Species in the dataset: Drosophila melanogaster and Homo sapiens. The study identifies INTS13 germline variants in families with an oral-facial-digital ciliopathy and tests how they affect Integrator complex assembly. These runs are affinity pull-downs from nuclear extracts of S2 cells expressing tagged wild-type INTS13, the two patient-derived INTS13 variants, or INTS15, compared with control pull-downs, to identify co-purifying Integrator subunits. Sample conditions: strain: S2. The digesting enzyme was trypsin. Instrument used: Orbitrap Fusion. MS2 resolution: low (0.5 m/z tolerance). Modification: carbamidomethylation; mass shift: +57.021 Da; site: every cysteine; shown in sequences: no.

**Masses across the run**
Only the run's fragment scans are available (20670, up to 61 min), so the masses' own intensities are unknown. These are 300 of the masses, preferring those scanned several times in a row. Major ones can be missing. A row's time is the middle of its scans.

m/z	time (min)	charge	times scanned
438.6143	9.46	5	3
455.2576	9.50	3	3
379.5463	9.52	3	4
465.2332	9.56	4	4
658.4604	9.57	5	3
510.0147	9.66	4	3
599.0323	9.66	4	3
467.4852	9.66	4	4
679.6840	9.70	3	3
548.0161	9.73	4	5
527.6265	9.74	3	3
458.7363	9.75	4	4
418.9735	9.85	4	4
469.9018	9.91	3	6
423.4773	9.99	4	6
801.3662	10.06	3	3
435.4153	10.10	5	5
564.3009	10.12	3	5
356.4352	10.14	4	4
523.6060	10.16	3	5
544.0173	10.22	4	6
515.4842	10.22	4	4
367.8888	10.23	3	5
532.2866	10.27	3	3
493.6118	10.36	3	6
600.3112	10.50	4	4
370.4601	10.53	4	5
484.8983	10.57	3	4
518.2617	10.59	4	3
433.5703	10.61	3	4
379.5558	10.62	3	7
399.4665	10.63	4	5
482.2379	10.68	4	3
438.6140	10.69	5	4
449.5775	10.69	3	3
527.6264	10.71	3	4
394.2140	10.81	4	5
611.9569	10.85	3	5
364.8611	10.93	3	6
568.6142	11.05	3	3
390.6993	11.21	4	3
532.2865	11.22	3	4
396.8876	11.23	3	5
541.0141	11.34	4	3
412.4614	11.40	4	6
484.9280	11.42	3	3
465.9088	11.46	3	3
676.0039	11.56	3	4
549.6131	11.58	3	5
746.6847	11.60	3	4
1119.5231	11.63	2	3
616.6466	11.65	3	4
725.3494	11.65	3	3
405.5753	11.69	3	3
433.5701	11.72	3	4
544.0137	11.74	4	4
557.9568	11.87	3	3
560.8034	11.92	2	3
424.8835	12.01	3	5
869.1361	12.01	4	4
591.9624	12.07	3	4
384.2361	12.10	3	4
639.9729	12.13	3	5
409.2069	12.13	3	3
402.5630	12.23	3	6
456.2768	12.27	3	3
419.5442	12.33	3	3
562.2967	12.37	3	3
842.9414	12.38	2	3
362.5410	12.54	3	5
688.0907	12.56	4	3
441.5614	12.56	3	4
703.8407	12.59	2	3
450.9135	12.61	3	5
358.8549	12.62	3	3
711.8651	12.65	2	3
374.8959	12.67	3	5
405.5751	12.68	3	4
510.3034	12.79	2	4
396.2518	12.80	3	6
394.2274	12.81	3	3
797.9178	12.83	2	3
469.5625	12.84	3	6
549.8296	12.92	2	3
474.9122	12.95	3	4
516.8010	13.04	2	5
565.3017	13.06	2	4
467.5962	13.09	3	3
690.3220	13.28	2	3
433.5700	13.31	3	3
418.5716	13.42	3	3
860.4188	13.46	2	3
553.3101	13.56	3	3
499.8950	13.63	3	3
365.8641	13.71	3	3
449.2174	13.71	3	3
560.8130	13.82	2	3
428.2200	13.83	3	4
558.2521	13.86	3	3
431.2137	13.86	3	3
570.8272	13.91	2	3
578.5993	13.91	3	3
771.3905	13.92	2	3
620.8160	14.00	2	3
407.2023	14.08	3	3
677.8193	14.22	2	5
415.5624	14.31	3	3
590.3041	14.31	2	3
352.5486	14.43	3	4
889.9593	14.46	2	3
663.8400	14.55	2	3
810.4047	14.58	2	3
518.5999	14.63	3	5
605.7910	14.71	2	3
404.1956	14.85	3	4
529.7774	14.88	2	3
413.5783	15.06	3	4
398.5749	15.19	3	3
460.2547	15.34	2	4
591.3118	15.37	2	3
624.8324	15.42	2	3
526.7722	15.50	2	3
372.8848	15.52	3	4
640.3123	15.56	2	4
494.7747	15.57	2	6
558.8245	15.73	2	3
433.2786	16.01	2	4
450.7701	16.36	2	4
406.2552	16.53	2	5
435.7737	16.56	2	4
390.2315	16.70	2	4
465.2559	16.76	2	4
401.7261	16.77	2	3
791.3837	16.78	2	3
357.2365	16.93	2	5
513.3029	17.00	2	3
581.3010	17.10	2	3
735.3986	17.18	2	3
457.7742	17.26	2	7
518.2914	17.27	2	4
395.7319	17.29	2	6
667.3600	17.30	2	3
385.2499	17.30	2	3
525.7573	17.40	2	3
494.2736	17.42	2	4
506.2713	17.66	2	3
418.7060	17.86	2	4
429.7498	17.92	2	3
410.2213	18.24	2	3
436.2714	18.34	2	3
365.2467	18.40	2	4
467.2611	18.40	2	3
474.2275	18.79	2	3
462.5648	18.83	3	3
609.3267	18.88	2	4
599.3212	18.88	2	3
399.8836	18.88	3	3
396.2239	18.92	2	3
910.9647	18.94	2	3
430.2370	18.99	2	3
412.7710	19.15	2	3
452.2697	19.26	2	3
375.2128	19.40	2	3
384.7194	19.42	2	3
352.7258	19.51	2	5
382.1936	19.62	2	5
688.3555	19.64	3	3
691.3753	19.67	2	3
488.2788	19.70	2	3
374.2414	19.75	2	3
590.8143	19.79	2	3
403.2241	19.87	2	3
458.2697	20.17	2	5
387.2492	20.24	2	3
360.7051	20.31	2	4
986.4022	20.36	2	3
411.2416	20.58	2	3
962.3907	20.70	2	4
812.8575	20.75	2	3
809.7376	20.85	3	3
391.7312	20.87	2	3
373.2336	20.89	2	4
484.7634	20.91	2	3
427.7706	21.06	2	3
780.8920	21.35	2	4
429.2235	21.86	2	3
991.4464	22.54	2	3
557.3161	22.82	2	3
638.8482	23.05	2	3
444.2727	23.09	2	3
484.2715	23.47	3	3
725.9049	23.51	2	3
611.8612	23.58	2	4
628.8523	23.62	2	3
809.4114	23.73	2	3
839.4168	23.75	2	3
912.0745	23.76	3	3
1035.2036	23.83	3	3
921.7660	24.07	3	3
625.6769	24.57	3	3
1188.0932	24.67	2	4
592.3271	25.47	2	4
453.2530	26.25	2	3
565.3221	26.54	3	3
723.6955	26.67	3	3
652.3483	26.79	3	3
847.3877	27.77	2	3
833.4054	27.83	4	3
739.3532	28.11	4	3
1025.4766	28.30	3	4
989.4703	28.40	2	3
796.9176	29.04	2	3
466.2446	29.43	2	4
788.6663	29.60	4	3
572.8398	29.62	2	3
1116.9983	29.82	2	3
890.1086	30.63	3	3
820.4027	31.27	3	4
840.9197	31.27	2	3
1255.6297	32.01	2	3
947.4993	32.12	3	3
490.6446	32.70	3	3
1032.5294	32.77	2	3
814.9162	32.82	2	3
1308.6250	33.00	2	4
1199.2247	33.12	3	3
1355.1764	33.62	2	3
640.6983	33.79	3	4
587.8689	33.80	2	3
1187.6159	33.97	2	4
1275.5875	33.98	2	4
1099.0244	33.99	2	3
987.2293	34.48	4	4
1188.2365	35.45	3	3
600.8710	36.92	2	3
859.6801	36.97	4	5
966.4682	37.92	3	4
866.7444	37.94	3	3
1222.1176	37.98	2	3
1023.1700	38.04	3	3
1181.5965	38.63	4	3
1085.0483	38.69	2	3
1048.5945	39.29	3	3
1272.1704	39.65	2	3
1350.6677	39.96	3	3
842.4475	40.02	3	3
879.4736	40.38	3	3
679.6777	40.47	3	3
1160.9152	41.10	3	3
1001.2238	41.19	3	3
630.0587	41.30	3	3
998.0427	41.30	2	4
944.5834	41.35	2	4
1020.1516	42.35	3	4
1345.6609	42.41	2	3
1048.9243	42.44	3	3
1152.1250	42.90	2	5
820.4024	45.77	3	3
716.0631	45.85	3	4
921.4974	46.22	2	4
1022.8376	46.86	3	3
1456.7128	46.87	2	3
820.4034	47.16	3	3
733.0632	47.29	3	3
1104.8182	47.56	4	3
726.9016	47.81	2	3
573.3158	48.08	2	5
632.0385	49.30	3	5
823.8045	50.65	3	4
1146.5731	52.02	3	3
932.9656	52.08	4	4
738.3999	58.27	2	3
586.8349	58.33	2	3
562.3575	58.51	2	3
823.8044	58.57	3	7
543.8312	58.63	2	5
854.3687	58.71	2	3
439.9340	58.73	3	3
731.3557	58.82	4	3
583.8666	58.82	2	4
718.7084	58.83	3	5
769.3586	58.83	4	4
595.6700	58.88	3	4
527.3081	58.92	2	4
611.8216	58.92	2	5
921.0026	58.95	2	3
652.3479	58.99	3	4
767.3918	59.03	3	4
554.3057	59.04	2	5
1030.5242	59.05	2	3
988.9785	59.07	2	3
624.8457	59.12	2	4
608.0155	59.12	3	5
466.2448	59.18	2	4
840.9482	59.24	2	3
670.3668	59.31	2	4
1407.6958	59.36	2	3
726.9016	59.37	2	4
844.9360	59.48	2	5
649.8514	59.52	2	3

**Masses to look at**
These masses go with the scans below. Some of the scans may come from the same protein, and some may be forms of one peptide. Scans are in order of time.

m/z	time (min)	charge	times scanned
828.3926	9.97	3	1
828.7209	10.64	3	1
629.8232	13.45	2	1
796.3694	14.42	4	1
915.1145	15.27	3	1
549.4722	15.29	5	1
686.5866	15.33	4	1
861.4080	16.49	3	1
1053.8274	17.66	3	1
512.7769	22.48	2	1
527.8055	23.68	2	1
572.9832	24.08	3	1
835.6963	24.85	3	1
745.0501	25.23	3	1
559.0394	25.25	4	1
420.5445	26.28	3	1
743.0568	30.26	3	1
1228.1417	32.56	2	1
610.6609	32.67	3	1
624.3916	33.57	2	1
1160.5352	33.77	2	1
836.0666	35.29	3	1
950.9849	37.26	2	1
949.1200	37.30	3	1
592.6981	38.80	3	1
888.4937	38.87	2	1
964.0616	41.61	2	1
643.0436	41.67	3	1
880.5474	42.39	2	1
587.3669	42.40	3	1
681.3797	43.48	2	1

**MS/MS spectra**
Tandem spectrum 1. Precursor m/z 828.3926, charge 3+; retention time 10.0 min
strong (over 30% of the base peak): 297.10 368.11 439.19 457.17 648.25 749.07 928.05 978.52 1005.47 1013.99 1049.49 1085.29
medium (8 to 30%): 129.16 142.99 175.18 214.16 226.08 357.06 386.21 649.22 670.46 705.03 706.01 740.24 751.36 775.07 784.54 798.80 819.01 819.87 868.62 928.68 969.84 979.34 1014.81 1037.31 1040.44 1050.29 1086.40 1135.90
Marked peaks: 175.18: y1 +R, 648.25: y6, 749.07: y15^2+, 784.54: y16^2+ +A, 819.87: y17^2+ +A, 928.05: y19^2+ +TD, 978.52: y20^2+ +T, 1013.99: y21^2+ +A, 1049.49: y22^2+ +A, 1085.29: y23^2+ +A, 1135.90: y24^2+ +T, 142.99: b2 +AA, 214.16: b3 +A, 386.21: b5 +TA, 457.17: b6 +A, 1040.44: y22-H2O^2+, 297.10: b4-H2O, 368.11: b5-H2O, 439.19: b6-H2O, 969.84: y20-NH3^2+ or y20-H2O^2+, 649.22: y6 iso1
Candidate: AAATAAATTDAASGNSNSSSKPSTSTR
Assignment confidence: 99%
Other possibilities: nothing close
Protein: SD06302p (shn, Q8MQL7)

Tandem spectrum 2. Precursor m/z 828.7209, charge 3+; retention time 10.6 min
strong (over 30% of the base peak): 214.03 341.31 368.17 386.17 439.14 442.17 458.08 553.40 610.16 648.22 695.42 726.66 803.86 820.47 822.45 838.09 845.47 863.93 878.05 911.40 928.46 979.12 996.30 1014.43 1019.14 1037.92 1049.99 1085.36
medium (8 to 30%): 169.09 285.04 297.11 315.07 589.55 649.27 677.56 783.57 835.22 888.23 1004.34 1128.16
Marked peaks: 648.22: y6, 677.56: y13^2+, 820.47: y17^2+, 878.05: y18^2+ +D, 928.46: y19^2+ +T, 979.12: y20^2+ +T, 1014.43: y21^2+ +A, 1049.99: y22^2+ +A, 1085.36: y23^2+ +A, 214.03: b3 +AAA, 315.07: b4 +T, 386.17: b5 +A, 845.47: b10, 297.11: b4-H2O, 368.17: b5-H2O, 649.27: y6 iso1
Candidate: AAATAAATTDAASGNSN[Deamidated]SSSKPSTSTR
Assignment confidence: 50%
Other possibilities: AAATAAATTDAASGN[Deamidated]SNSSSKPSTSTR (prob. 35%); none of these (prob. 15%)
Protein: SD06302p (shn, Q8MQL7)

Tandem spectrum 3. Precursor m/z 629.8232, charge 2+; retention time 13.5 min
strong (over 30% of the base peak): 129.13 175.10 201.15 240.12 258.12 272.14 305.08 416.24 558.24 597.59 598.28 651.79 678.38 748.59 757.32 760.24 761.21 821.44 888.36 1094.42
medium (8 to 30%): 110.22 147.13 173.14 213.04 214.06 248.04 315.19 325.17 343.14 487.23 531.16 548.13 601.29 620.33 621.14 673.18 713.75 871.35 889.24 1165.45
Marked peaks: 175.10: y1 +R, 272.14: y2 +P, 487.23: y4 +SQ, 558.24: y5 +A, 673.18: y6 +D, 760.24: y7 +S, 888.36: y8 +Q, 258.12: b3 +LGS, 871.35: y8-NH3, 240.12: b3-H2O, 343.14: a4, 761.21: y7 iso1, 889.24: y8 iso1
Candidate: LGSLQSDASQPR
Assignment confidence: 99%
Other possibilities: nothing close
Protein: Fanconi anemia group D2 protein homolog (Fancd2, Q8MYL1)

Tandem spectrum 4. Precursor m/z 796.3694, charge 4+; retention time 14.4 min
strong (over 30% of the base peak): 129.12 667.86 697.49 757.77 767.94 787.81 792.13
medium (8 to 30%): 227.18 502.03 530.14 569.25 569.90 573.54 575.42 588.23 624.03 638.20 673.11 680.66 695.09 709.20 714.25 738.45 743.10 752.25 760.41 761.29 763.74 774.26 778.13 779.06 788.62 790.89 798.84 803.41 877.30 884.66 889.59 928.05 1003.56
Marked peaks: 624.03: y12^2+, 798.84: y15^2+ +HLV, 680.66: y19^3+, 714.25: y20^3+ +T, 757.77: y21^3+ +M, 530.14: b14^3+, 129.12: y1-H2O, 792.13: parent-H2O^4+
Candidate: DGDDDEKHMTEADQHLVHQEARPPGVGAK
Assignment confidence: 90%
Other possibilities: nothing close
Protein: a variant or close relative of Meiotic 38, isoform C (mei-38, A0A1Z1CH00)

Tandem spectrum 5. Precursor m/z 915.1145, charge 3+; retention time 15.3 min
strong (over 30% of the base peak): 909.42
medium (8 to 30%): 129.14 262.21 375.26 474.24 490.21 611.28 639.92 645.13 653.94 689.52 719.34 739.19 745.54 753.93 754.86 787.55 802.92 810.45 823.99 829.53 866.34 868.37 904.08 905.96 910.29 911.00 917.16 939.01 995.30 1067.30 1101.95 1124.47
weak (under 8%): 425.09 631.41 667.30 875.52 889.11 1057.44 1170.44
Marked peaks: 262.21: y2 +SR, 375.26: y3 +I, 474.24: y4 +V, 611.28: y5 +H, 739.19: y6 +Q, 995.30: y8 +QQ, 1124.47: y9 +E, 719.34: y12^2+ +AEL, 1101.95: y18^2+, 829.53: y20^3+ +QR, 653.94: b10^2+, 689.52: b11^2+ +A, 753.93: b12^2+ +E, 810.45: b13^2+ +L, 939.01: b15^2+ +EQ, 1067.30: b17^2+ +QQ, 1170.44: y19-H2O^2+, 909.42: parent-H2O^3+
Candidate: QEQRPWQESHAELEQQQHVISR
Assignment confidence: 99%
Other possibilities: nothing close
Protein: Non-specific lethal 1, isoform M (nsl1, E2QD16)

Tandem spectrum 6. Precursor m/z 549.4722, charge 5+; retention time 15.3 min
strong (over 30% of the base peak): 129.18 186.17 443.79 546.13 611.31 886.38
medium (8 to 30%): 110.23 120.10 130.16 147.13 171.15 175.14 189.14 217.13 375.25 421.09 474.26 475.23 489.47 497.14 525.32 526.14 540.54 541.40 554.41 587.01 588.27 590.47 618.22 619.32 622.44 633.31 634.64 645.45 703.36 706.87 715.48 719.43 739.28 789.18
The same neutral mass as scan 5, at another charge and at about the same time. The peaks in common include scan 5's y3, y4, y5, y6 and y12^2+.
Marked peaks: 175.14: y1 +R, 375.25: y3 +IS, 474.26: y4 +V, 611.31: y5 +H, 739.28: y6 +Q, 719.43: y12^2+, 546.13: parent-H2O^5+, 110.23: imm(H)
Candidate: QEQRPWQESHAELEQQQHVISR
Assignment confidence: 90%
Other possibilities: nothing close
Protein: Non-specific lethal 1, isoform M (nsl1, E2QD16)

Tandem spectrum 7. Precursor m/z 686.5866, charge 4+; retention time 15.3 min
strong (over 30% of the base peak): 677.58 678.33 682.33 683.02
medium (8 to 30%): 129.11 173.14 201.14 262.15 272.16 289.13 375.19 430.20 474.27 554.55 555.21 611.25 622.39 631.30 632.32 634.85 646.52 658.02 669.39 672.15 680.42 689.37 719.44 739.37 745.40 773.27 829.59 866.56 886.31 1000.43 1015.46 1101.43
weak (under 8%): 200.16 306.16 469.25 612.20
The same neutral mass as scan 5, at another charge and at about the same time. The peaks in common include scan 5's b11^2+, y2, y3, y4, y5, y6, y12^2+ and y20^3+.
Marked peaks: 262.15: y2 +SR, 375.19: y3 +I, 474.27: y4 +V, 611.25: y5 +H, 306.16: y5^2+, 739.37: y6 +Q, 719.44: y12^2+, 1101.43: y18^2+, 829.59: y20^3+ +QR, 689.37: b11^2+, 680.42: b11-H2O^2+, 682.33: parent-H2O^4+, 612.20: y5 iso1
Candidate: QEQRPWQESHAELEQQQHVISR
Assignment confidence: 90%
Other possibilities: nothing close
Protein: Non-specific lethal 1, isoform M (nsl1, E2QD16)

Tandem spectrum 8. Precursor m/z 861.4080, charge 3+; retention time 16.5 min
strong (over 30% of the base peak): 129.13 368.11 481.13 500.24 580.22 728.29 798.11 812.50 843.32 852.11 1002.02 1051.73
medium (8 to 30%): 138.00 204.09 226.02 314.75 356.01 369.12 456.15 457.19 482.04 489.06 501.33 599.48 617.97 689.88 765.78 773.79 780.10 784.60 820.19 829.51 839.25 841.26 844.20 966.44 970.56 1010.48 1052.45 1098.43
Marked peaks: 138.00: y2^2+ +KK, 500.24: y4 +PQ, 599.48: y5 +V, 728.29: y6 +E, 841.26: y7 +L, 970.56: y8 +E, 966.44: y16^2+, 1002.02: y17^2+ +A, 1051.73: y18^2+ +V, 368.11: b3 +TEH, 481.13: b4 +I, 580.22: b5 +V, 780.10: b7 +AE, 1010.48: b9 +DD, 129.13: y1-H2O, 689.88: b12-H2O^2+, 501.33: y4 iso1
Candidate: TEHIVAEDDEEQDTELEVPQKK
Assignment confidence: 99%
Other possibilities: nothing close
Protein: LD43724p (Mink, Q9VC08)

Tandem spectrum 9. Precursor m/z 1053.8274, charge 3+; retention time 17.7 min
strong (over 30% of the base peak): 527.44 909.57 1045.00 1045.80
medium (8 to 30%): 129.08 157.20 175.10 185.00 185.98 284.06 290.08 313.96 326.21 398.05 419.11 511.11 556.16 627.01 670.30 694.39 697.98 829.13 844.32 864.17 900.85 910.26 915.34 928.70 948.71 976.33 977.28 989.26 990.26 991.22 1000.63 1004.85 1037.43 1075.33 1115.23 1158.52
Marked peaks: 175.10: y1 +R, 670.30: y5, 527.44: y9^2+, 1115.23: y21^2+, 1158.52: y22^2+ +S, 185.00: b2 +LA, 844.32: b8, 1045.00: b21-H2O^2+, 157.20: a2 or y1-H2O
Candidate: LAETTTNISVESSSGGSEENIPASQEHTQR
Assignment confidence: 90%
Other possibilities: nothing close
Protein: Fanconi anemia group D2 protein homolog (Fancd2, Q8MYL1)

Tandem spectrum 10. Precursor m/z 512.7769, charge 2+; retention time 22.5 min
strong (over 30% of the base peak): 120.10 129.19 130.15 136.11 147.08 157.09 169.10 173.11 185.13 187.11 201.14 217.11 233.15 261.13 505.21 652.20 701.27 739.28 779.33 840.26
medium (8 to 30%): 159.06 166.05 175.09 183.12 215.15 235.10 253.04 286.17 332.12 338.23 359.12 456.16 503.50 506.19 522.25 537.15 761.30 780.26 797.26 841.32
Marked peaks: 147.08: y1 +K, 505.21: y4 +PNF, 253.04: y4^2+, 652.20: y5 +F, 739.28: y6 +S, 840.26: y7 +T, 185.13: b2 +AL, 286.17: b3 +T, 157.09: a2, 503.50: parent-H2O^2+, 120.10: imm(F), 506.19: y4 iso1, 841.32: y7 iso1
Candidate: ALTSFPNFK
Assignment confidence: 99%
Other possibilities: nothing close
Protein: Fanconi anemia group D2 protein homolog (Fancd2, Q8MYL1)

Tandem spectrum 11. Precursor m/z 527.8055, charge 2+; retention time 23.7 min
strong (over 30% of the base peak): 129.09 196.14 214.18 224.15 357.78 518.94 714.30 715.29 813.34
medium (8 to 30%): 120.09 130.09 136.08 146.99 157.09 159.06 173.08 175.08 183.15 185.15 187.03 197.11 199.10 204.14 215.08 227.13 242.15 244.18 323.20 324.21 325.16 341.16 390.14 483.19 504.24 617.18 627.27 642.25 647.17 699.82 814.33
Marked peaks: 146.99: y1 +K, 204.14: y2 +G, 390.14: y3 +W, 504.24: y4 +N, 617.18: y5 +L, 714.30: y6 +P, 357.78: y6^2+, 813.34: y7 +V, 242.15: b2 +QI, 341.16: b3 +V, 129.09: y1-H2O, 187.03: y2-NH3, 224.15: b2-H2O, 323.20: b3-H2O, 647.17: b6-H2O, 214.18: a2, 518.94: parent-H2O^2+, 159.06: imm(W), 715.29: y6 iso1, 814.33: y7 iso1
Candidate: QIVPLNWGK
Assignment confidence: 99%
Other possibilities: nothing close
Protein: Meiotic 38, isoform C (mei-38, A0A1Z1CH00)

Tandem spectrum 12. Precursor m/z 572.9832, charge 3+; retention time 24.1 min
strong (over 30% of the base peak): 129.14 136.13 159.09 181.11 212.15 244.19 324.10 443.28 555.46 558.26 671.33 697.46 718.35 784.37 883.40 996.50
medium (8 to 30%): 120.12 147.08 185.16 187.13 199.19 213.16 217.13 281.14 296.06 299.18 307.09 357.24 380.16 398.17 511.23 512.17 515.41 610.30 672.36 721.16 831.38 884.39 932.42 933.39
Marked peaks: 147.08: y1 +K, 244.19: y2 +P, 443.28: y4 +AK, 558.26: y5 +D, 671.33: y6 +I, 784.37: y7 +I, 883.40: y8 +V, 996.50: y9 +L, 697.46: y13^2+, 324.10: b2 +YC, 721.16: b6, 933.39: b8 +LV, 129.14: y1-H2O, 296.06: a2, 136.13: imm(Y), 672.36: y6 iso1, 884.39: y8 iso1
Candidate: YCPNSVLVIIDAKPK
Assignment confidence: 99%
Other possibilities: nothing close
Protein: 26S proteasome non-ATPase regulatory subunit 7 (Rpn8, P26270)

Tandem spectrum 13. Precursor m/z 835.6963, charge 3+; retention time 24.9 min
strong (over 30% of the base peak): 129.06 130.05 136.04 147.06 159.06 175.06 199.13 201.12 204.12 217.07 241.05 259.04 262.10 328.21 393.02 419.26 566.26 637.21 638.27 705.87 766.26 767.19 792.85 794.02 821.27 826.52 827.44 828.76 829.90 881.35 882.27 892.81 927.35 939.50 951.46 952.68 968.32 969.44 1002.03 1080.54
Marked peaks: 175.06: y1 +R, 419.26: y3 +IM, 566.26: y4 +F, 637.21: y5 +A, 766.26: y6 +E, 881.35: y7 +D, 968.32: y8 +S, 951.46: y16^2+, 1080.54: y18^2+ +EE, 792.85: y20^3+ +SE, 217.07: b2 +ES, 767.19: y6 iso1, 882.27: y7 iso1
Candidate: ESEEEPQHVDEDLSDEAFIMR
Assignment confidence: 99%
Other possibilities: nothing close
Protein: Non-specific lethal 1, isoform M (nsl1, E2QD16)

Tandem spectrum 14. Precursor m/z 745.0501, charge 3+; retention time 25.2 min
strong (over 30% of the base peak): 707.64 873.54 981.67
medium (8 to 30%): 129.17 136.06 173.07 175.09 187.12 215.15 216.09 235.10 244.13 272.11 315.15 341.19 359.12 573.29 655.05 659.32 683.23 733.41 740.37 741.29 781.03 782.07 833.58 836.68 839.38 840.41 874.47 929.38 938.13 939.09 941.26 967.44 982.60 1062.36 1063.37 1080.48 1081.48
Marked peaks: 175.09: y1 +R, 573.29: y5, 839.38: y7 +HE, 967.44: y8 +Q, 1080.48: y9 +L, 659.32: y11^2+ +HV, 707.64: y12^2+ +P, 781.03: y13^2+ +F, 873.54: y15^2+ +GQ, 981.67: y17^2+ +SE, 173.07: b2 +DG, 272.11: b3 +V, 244.13: a3, 341.19: y3-H2O or b4-H2O, 359.12: b4 or y3, 938.13: y16^2+ or b17^2+, 1081.48: y9 iso1
Candidate: DGVSEGQFPHVLQHELTAIR
Assignment confidence: 99%
Other possibilities: nothing close
Protein: Protein argonaute-1 (AGO1, Q32KD4)

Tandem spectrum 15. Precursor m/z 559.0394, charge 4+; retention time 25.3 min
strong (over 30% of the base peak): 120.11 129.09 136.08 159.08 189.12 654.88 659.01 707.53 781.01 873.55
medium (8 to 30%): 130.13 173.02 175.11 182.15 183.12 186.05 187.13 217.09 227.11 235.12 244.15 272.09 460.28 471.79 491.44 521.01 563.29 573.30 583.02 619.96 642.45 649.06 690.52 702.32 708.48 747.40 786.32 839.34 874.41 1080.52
Same neutral mass as scan 14, in a different charge state and at about the same time. Recurring here: that scan's y1, y5, y7, y9, y11^2+, y12^2+, y13^2+ and y15^2+.
Marked peaks: 175.11: y1 +R, 460.28: y4 +TAI, 573.30: y5 +L, 702.32: y6 +E, 839.34: y7 +H, 1080.52: y9 +LQ, 659.01: y11^2+ +HV, 707.53: y12^2+ +P, 781.01: y13^2+ +F, 521.01: y13^3+, 873.55: y15^2+ +GQ, 654.88: y17^3+ +SE, 173.02: b2 +DG, 272.09: b3 +V, 244.15: a3, 120.11: imm(F)
Candidate: DGVSEGQFPHVLQHELTAIR
Assignment confidence: 99%
Other possibilities: nothing close
Protein: Protein argonaute-1 (AGO1, Q32KD4)

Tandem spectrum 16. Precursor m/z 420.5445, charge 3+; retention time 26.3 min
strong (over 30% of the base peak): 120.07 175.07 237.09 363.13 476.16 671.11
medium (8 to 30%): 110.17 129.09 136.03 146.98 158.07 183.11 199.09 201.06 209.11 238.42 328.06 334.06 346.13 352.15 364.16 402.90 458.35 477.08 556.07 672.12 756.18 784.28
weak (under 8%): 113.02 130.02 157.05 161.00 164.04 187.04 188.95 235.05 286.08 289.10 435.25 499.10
Marked peaks: 175.07: y1 +R, 363.13: y3 +GM, 476.16: y4 +L, 237.09: b2 +HV, 352.15: b3 +D, 499.10: b4 +F, 556.07: b5 +G, 671.11: b6 +D, 784.28: b7 +I, 157.05: y1-H2O, 158.07: y1-NH3, 289.10: y2-NH3, 346.13: y3-NH3, 286.08: y5-H2O^2+, 334.06: b3-H2O, 209.11: a2, 120.07: imm(F), 364.16: y3 iso1, 477.08: y4 iso1, 672.12: b6 iso1
Candidate: HVDFGDILGMR
Assignment confidence: 99%
Other possibilities: nothing close
Protein: Ubiquitin carboxyl-terminal hydrolase 39 (Usp39, Q9VWP1)

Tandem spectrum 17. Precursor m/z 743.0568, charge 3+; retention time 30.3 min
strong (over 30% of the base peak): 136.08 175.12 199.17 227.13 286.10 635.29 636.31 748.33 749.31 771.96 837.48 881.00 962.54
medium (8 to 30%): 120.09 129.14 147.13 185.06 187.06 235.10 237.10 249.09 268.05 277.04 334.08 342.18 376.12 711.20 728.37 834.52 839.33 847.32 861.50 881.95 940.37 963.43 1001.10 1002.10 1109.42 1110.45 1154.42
Marked peaks: 175.12: y1 +R, 635.29: y5, 861.50: y7 +IL, 834.52: y15^2+, 1001.10: y18^2+ +DFA, 227.13: b2 +IL, 342.18: b3 +D, 748.33: b7, 199.17: a2, 120.09: imm(F), 636.31: y5 iso1, 749.31: b7 iso1
Candidate: ILDFATSGQCSDAILPHLIR
Assignment confidence: 90%
Other possibilities: nothing close
Protein: Fanconi anemia group D2 protein homolog (Fancd2, Q8MYL1)

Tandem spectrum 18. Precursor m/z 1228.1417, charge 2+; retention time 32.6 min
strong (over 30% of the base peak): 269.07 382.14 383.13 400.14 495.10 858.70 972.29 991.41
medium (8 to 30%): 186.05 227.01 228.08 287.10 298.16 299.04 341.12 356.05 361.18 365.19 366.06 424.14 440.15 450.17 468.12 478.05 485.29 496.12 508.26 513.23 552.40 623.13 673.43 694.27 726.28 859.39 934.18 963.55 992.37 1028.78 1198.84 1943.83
Marked peaks: 361.18: y3 +TIK, 508.26: y4 +F, 623.13: y5 +D, 694.27: y6 +A, 991.41: y9 +PSI, 858.70: y16^2+, 972.29: y18^2+ +PE, 1028.78: y19^2+ +L, 228.08: b2 +LN, 299.04: b3 +A, 400.14: b4 +T, 513.23: b5 +L, 382.14: b4-H2O, 495.10: b5-H2O, 485.29: a5, 992.37: y9 iso1
Candidate: LNATLPEPDLTGNQPSIADFTIK
Assignment confidence: 90%
Other possibilities: nothing close
Protein: Fanconi anemia group D2 protein homolog (Fancd2, Q8MYL1)

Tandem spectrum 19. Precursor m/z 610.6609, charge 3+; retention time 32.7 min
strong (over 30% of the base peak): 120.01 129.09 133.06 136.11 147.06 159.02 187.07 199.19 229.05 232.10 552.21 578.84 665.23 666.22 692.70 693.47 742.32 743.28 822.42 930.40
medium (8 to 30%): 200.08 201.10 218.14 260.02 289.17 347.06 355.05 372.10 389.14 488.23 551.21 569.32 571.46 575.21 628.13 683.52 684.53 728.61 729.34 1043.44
Marked peaks: 147.06: y1 +K, 218.14: y2 +A, 930.40: y8, 1043.44: y9 +L, 578.84: y10^2+ +L, 742.32: y13^2+ +VEV, 822.42: y14^2+ +C, 187.07: b2 +DA, 347.06: b3 +C, 129.09: y1-H2O, 201.10: y2-NH3, 159.02: a2, 575.21: y5 or b5, 628.13: b11^2+ or y11^2+, 692.70: b12^2+ or y12^2+
Candidate: DACVEVLLNKIEEVAK
Assignment confidence: 99%
Other possibilities: nothing close
Protein: Fanconi anemia group D2 protein homolog (Fancd2, Q8MYL1)

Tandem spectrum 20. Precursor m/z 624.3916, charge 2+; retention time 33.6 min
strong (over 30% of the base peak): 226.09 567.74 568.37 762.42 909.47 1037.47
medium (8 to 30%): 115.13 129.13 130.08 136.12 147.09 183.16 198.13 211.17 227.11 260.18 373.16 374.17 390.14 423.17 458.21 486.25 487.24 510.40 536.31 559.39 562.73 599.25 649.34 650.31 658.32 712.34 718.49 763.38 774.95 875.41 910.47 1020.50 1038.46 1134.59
Marked peaks: 147.09: y1 +K, 260.18: y2 +I, 423.17: y3 +Y, 536.31: y4 +L, 649.34: y5 +I, 762.42: y6 +I, 909.47: y7 +F, 1037.47: y8 +Q, 1134.59: y9 +P, 567.74: y9^2+, 211.17: b2 +LP, 486.25: b4 +QF, 599.25: b5 +I, 712.34: b6 +I, 1020.50: y8-NH3, 183.16: a2, 458.21: a4, 136.12: imm(Y), 763.38: y6 iso1, 910.47: y7 iso1, 1038.46: y8 iso1
Candidate: LPQFIILYIK
Assignment confidence: 99%
Other possibilities: nothing close
Protein: Ubiquitin carboxyl-terminal hydrolase 39 (Usp39, Q9VWP1)

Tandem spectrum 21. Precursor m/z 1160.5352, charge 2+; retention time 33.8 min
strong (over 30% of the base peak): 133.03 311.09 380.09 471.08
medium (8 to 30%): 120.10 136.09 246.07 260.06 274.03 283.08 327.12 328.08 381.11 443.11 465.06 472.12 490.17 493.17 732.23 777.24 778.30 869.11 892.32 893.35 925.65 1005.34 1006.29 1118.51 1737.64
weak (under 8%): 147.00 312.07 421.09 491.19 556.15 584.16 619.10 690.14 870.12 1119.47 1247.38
Marked peaks: 147.00: y1 +K, 260.06: y2 +I, 490.17: y4 +DD, 690.14: y6 +SL, 777.24: y7 +S, 1118.51: y10 +IID, 1247.38: y11 +E, 869.11: y15^2+, 925.65: y16^2+ +L, 311.09: b2 +FY, 471.08: b3 +C, 584.16: b4 +L, 283.08: a2, 443.11: a3, 556.15: a4, 892.32: y8 or b7-H2O, 1005.34: y9 or y17^2+, 136.09: imm(Y), 1119.47: y10 iso1
Candidate: FYCLPDNYEIIDSSLDDIK
Assignment confidence: 99%
Other possibilities: nothing close
Protein: Ubiquitin carboxyl-terminal hydrolase 39 (Usp39, Q9VWP1)

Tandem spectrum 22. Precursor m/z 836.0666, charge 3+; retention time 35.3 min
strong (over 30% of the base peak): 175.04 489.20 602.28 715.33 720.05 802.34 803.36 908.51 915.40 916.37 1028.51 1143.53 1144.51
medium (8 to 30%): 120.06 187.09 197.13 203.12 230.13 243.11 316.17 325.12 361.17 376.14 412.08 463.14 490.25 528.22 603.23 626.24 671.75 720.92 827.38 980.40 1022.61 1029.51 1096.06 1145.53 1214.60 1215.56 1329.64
Marked peaks: 175.04: y1 +R, 376.14: y3 +SN, 980.40: y9, 720.05: y13^2+, 908.51: y16^2+ +FND, 1096.06: y19^2+ +FDI, 203.12: b2 +MA, 316.17: b3 +I, 1143.53: y20-H2O^2+, 463.14: y4 or b4, 1022.61: y18^2+ or b18^2+, 120.06: imm(F)
Candidate: MAIFDIFNDIEGCPAHLVSSNR
Assignment confidence: 90%
Other possibilities: nothing close
Protein: Pebble, isoform B (pbl, Q8IQ97)

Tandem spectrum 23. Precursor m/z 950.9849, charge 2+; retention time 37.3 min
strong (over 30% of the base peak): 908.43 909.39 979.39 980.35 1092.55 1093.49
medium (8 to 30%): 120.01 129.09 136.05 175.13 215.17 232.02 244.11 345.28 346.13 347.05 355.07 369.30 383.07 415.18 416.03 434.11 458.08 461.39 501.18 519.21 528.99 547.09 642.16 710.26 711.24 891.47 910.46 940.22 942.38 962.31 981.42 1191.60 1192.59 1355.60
Marked peaks: 175.13: y1 +R, 908.43: y7, 979.39: y8 +A, 1092.55: y9 +L, 1191.60: y10 +V, 232.02: b2 +AC, 347.05: b3 +D, 434.11: b4 +S, 547.09: b5 +I, 710.26: b6 +Y, 891.47: y7-NH3, 416.03: b4-H2O, 519.21: a5, 120.01: imm(F), 136.05: imm(Y), 909.39: y7 iso1, 980.35: y8 iso1, 1093.49: y9 iso1, 1192.59: y10 iso1
Candidate: ACDSIYVLAPLFNYVR
Assignment confidence: 99%
Other possibilities: nothing close
Protein: Fanconi anemia group D2 protein homolog (Fancd2, Q8MYL1)

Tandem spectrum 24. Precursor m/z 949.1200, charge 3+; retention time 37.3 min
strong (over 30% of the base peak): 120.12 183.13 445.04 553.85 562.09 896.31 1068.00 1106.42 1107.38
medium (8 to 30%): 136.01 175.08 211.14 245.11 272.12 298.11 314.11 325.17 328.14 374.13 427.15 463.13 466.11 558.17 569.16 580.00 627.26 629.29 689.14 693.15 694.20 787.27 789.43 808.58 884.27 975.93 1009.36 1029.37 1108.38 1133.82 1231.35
Marked peaks: 175.08: y1 +R, 466.11: y3 +YQ, 694.20: y5 +EV, 896.31: y7 +SD, 1009.36: y8 +L, 1106.42: y9 +P, 553.85: y9^2+, 627.26: y10^2+ +F, 789.43: y13^2+ +PLN, 1068.00: y18^2+, 1133.82: y19^2+ +M, 463.13: b4-H2O, 562.09: b5-H2O, 693.15: b6-H2O, 975.93: y16^2+ or b17^2+, 120.12: imm(F), 136.01: imm(Y), 1107.38: y9 iso1
Candidate: ESYTVMPSPFEPLNFPLSDEVYQR
Assignment confidence: 99%
Other possibilities: nothing close
Protein: Non-specific lethal 1, isoform M (nsl1, E2QD16)

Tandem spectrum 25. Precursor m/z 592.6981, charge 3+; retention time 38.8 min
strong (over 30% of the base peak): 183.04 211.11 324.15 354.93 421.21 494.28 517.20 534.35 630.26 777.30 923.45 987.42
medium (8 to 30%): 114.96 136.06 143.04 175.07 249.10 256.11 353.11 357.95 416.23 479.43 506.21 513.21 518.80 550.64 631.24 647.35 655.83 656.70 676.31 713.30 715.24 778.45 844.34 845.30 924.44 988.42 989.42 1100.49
Marked peaks: 175.07: y1 +R, 416.23: y3 +QL, 517.20: y4 +T, 630.26: y5 +L, 777.30: y6 +M[Oxidation], 987.42: y8 +PL, 494.28: y8^2+, 1100.49: y9 +L, 550.64: y9^2+, 655.83: y11^2+ +PL, 143.04: b2 +AA, 256.11: b3 +I, 353.11: b4 +P, 676.31: b7 +LPL, 114.96: a2, 631.24: y5 iso1, 778.45: y6 iso1, 988.42: y8 iso1
Candidate: AAIPLPLLPLM[Oxidation]LTQLR
Assignment confidence: 99%
Other possibilities: nothing close
Protein: Fanconi anemia group D2 protein homolog (Fancd2, Q8MYL1)

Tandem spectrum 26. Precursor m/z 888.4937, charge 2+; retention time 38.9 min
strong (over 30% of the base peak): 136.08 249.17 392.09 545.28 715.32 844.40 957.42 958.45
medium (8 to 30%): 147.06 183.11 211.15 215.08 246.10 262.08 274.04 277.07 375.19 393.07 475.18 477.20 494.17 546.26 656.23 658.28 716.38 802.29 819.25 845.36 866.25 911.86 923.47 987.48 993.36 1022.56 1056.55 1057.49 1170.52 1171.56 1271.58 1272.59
Marked peaks: 147.06: y1 +K, 262.08: y2 +D, 375.19: y3 +I, 545.28: y5 +GL, 658.28: y6 +I, 715.32: y7 +G, 844.40: y8 +E, 957.42: y9 +L, 1056.55: y10 +V, 1170.52: y11 +N, 277.07: b2 +IY, 392.09: b3 +D, 819.25: b7, 802.29: b7-NH3, 249.17: a2, 477.20: a4, 1271.58: y12 or b12-NH3, 136.08: imm(Y), 393.07: b3 iso1, 546.26: y5 iso1, 716.38: y7 iso1, 845.36: y8 iso1, 958.45: y9 iso1
Candidate: IYDITNVLEGIGLIDK
Assignment confidence: 99%
Other possibilities: nothing close
Protein: Transcription factor E2F2 (E2f2, O77051)

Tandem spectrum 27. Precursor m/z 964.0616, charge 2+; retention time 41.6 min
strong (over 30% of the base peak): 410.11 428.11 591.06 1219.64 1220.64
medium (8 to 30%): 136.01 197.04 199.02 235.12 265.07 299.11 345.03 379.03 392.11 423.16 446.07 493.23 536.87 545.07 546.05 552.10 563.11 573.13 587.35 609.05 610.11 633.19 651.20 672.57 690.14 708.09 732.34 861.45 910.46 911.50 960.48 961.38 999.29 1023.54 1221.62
Marked peaks: 587.35: y5, 910.46: y8 +PLI, 1023.54: y9 +L, 1219.64: y11 +PV, 345.03: b3 +ETN, 446.07: b4 +T, 609.05: b5 +Y, 708.09: b6 +V, 428.11: b4-H2O, 591.06: b5-H2O, 690.14: b6-H2O, 999.29: b9-H2O, 136.01: imm(Y), 1220.64: y11 iso1
Candidate: ETNTYVPVLPLIVEVLK
Assignment confidence: 90%
Other possibilities: nothing close
Protein: Nucleolar complex protein 2 (Noc2, Q9VIF0)

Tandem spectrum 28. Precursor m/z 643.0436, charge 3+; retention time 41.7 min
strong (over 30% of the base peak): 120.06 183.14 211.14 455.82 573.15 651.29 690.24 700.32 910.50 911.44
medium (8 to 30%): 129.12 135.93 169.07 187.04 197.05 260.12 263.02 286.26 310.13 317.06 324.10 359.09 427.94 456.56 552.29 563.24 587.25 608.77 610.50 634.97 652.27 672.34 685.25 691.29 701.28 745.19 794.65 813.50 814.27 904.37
Marked peaks: 260.12: y2 +LK, 359.09: y3 +V, 587.25: y5 +VE, 700.32: y6 +I, 813.50: y7 +L, 910.50: y8 +P, 455.82: y8^2+, 610.50: y11^2+ +PVL, 904.37: b8, 129.12: y1-H2O, 690.24: b6-H2O, 317.06: a3, 135.93: imm(Y), 691.29: b6-H2O iso1, 701.28: y6 iso1, 911.44: y8 iso1
Candidate: ETNTYVPVLPLIVEVLK
Assignment confidence: 99%
Other possibilities: nothing close
Protein: Nucleolar complex protein 2 (Noc2, Q9VIF0)

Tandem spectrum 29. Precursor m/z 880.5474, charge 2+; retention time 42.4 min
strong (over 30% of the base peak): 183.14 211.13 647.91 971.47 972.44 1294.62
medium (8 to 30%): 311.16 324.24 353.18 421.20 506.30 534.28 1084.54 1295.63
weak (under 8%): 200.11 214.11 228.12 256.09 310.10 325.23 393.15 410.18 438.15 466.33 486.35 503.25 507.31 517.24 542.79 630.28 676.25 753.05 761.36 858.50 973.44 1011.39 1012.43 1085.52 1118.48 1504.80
Compared with scan 25, the neutral mass is about 15.99 Da lighter. Shared peaks include that scan's b3, b4, b7, y4 and y5. Moved by the same mass, divided by the ion's charge: that scan's y6 to 761.36, y8 to 971.47, y8^2+ to 486.35, y9 to 1084.54, y9^2+ to 542.79.
Marked peaks: 517.24: y4, 630.28: y5 +L, 761.36: y6 +M, 971.47: y8 +PL, 486.35: y8^2+, 1084.54: y9 +L, 542.79: y9^2+, 1294.62: y11 +PL, 647.91: y11^2+, 1504.80: y13 +PL, 753.05: y13^2+, 256.09: b3 +AAI, 353.18: b4 +P, 466.33: b5 +L, 676.25: b7 +PL, 228.12: a3, 438.15: a5, 858.50: a9, 534.28: y9-H2O^2+ or y9-NH3^2+, 972.44: y8 iso1, 1085.52: y9 iso1, 1295.63: y11 iso1
Candidate: AAIPLPLLPLMLTQLR
Assignment confidence: 99%
Other possibilities: nothing close
Protein: Fanconi anemia group D2 protein homolog (Fancd2, Q8MYL1)

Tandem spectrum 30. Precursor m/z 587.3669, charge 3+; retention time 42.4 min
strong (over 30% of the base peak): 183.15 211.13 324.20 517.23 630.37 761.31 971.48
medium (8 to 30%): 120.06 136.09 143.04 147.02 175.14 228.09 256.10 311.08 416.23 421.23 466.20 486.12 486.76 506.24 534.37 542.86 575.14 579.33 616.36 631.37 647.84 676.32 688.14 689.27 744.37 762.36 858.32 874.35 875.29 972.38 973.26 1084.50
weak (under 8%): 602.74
Same neutral mass as scan 29, at another charge and at about the same time. Shared peaks include scan 29's y4, y5, y6, y8, y8^2+, y9, y9^2+ and y11^2+.
Marked peaks: 175.14: y1 +R, 416.23: y3 +QL, 517.23: y4 +T, 630.37: y5 +L, 761.31: y6 +M, 874.35: y7 +L, 971.48: y8 +P, 486.12: y8^2+, 1084.50: y9 +L, 542.86: y9^2+, 647.84: y11^2+ +PL, 143.04: b2 +AA, 256.10: b3 +I, 466.20: b5 +PL, 676.32: b7 +PL, 228.09: a3, 631.37: y5 iso1, 762.36: y6 iso1, 875.29: y7 iso1, 972.38: y8 iso1
Candidate: AAIPLPLLPLMLTQLR
Assignment confidence: 99%
Other possibilities: nothing close
Protein: Fanconi anemia group D2 protein homolog (Fancd2, Q8MYL1)

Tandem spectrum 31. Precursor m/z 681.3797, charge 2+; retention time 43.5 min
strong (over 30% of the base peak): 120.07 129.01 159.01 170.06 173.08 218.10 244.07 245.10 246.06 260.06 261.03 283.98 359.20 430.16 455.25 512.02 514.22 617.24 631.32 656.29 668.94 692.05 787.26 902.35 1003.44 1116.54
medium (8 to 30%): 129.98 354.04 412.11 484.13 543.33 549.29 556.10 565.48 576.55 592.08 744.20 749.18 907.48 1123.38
Marked peaks: 260.06: y2 +LK, 430.16: y4 +GL, 543.33: y5 +L, 656.29: y6 +I, 787.26: y7 +M, 902.35: y8 +D, 1003.44: y9 +T, 1116.54: y10 +L, 246.06: b2 +NM, 359.20: b3 +L, 129.01: y1-H2O, 412.11: y4-H2O, 218.10: a2
Candidate: NMLTDMILGLLK
Assignment confidence: 99%
Other possibilities: nothing close
Protein: RNA helicase (cg3225, Q9VR29)

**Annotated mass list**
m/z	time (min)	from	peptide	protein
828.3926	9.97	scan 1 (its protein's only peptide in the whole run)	AAATAAATTDAASGNSNSSSKPSTSTR	shn (rests on one peptide)
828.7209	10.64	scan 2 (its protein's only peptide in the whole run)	AAATAAATTDAASGNSN[Deamidated]SSSKPSTSTR (site uncertain)	shn (rests on one peptide)
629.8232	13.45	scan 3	LGSLQSDASQPR	Fancd2
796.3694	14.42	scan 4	DGDDDEKHMTEADQHLVHQEARPPGVGAK	a variant or close relative of mei-38
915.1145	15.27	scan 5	QEQRPWQESHAELEQQQHVISR	nsl1
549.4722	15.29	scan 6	QEQRPWQESHAELEQQQHVISR	nsl1
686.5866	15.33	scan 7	QEQRPWQESHAELEQQQHVISR	nsl1
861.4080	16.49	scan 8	TEHIVAEDDEEQDTELEVPQKK	Mink
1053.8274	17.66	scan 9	LAETTTNISVESSSGGSEENIPASQEHTQR	Fancd2
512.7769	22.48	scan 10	ALTSFPNFK	Fancd2
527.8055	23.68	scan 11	QIVPLNWGK	mei-38
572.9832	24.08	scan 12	YCPNSVLVIIDAKPK	Rpn8
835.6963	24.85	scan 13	ESEEEPQHVDEDLSDEAFIMR	nsl1
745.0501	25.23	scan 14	DGVSEGQFPHVLQHELTAIR	AGO1
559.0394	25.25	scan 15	DGVSEGQFPHVLQHELTAIR	AGO1
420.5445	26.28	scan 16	HVDFGDILGMR	Usp39
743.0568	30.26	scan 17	ILDFATSGQCSDAILPHLIR	Fancd2
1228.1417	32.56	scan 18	LNATLPEPDLTGNQPSIADFTIK	Fancd2
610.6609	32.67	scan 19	DACVEVLLNKIEEVAK	Fancd2
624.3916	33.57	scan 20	LPQFIILYIK	Usp39
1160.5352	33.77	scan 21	FYCLPDNYEIIDSSLDDIK	Usp39
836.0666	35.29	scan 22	MAIFDIFNDIEGCPAHLVSSNR	pbl
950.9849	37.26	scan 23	ACDSIYVLAPLFNYVR	Fancd2
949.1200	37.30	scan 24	ESYTVMPSPFEPLNFPLSDEVYQR	nsl1
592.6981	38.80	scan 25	AAIPLPLLPLM[Oxidation]LTQLR	Fancd2
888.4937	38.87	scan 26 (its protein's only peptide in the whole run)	IYDITNVLEGIGLIDK	E2f2 (rests on one peptide)
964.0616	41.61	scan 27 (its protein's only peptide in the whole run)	ETNTYVPVLPLIVEVLK	Noc2 (rests on one peptide)
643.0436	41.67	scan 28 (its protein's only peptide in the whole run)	ETNTYVPVLPLIVEVLK	Noc2 (rests on one peptide)
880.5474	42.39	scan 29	AAIPLPLLPLMLTQLR	Fancd2
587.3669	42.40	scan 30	AAIPLPLLPLMLTQLR	Fancd2
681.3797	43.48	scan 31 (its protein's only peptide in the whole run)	NMLTDMILGLLK	RNA helicase (Q9VR29) (rests on one peptide)

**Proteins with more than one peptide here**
- Scans 3, 9, 10, 17, 18, 19, 23, 25, 29 and 30: 8 peptides of Fanconi anemia group D2 protein homolog (Fancd2, Q8MYL1). These scans cover residues 27-56, 188-203, 212-227, 312-331, 763-778, 910-932, 1161-1172 and 1244-1252 of its 1478 residues.
- Scans 4 and 11: 2 peptides of Meiotic 38, isoform C (mei-38, A0A1Z1CH00) or of its close relatives.
- Scans 5, 6, 7, 13 and 24: 3 peptides of Non-specific lethal 1, isoform M (nsl1, E2QD16). These scans cover residues 385-406, 1254-1274 and 1385-1408 of its 1570 residues.
- Scans 16, 20 and 21: 3 peptides of Ubiquitin carboxyl-terminal hydrolase 39 (Usp39, Q9VWP1). These scans cover residues 105-123, 380-389 and 411-421 of its 494 residues.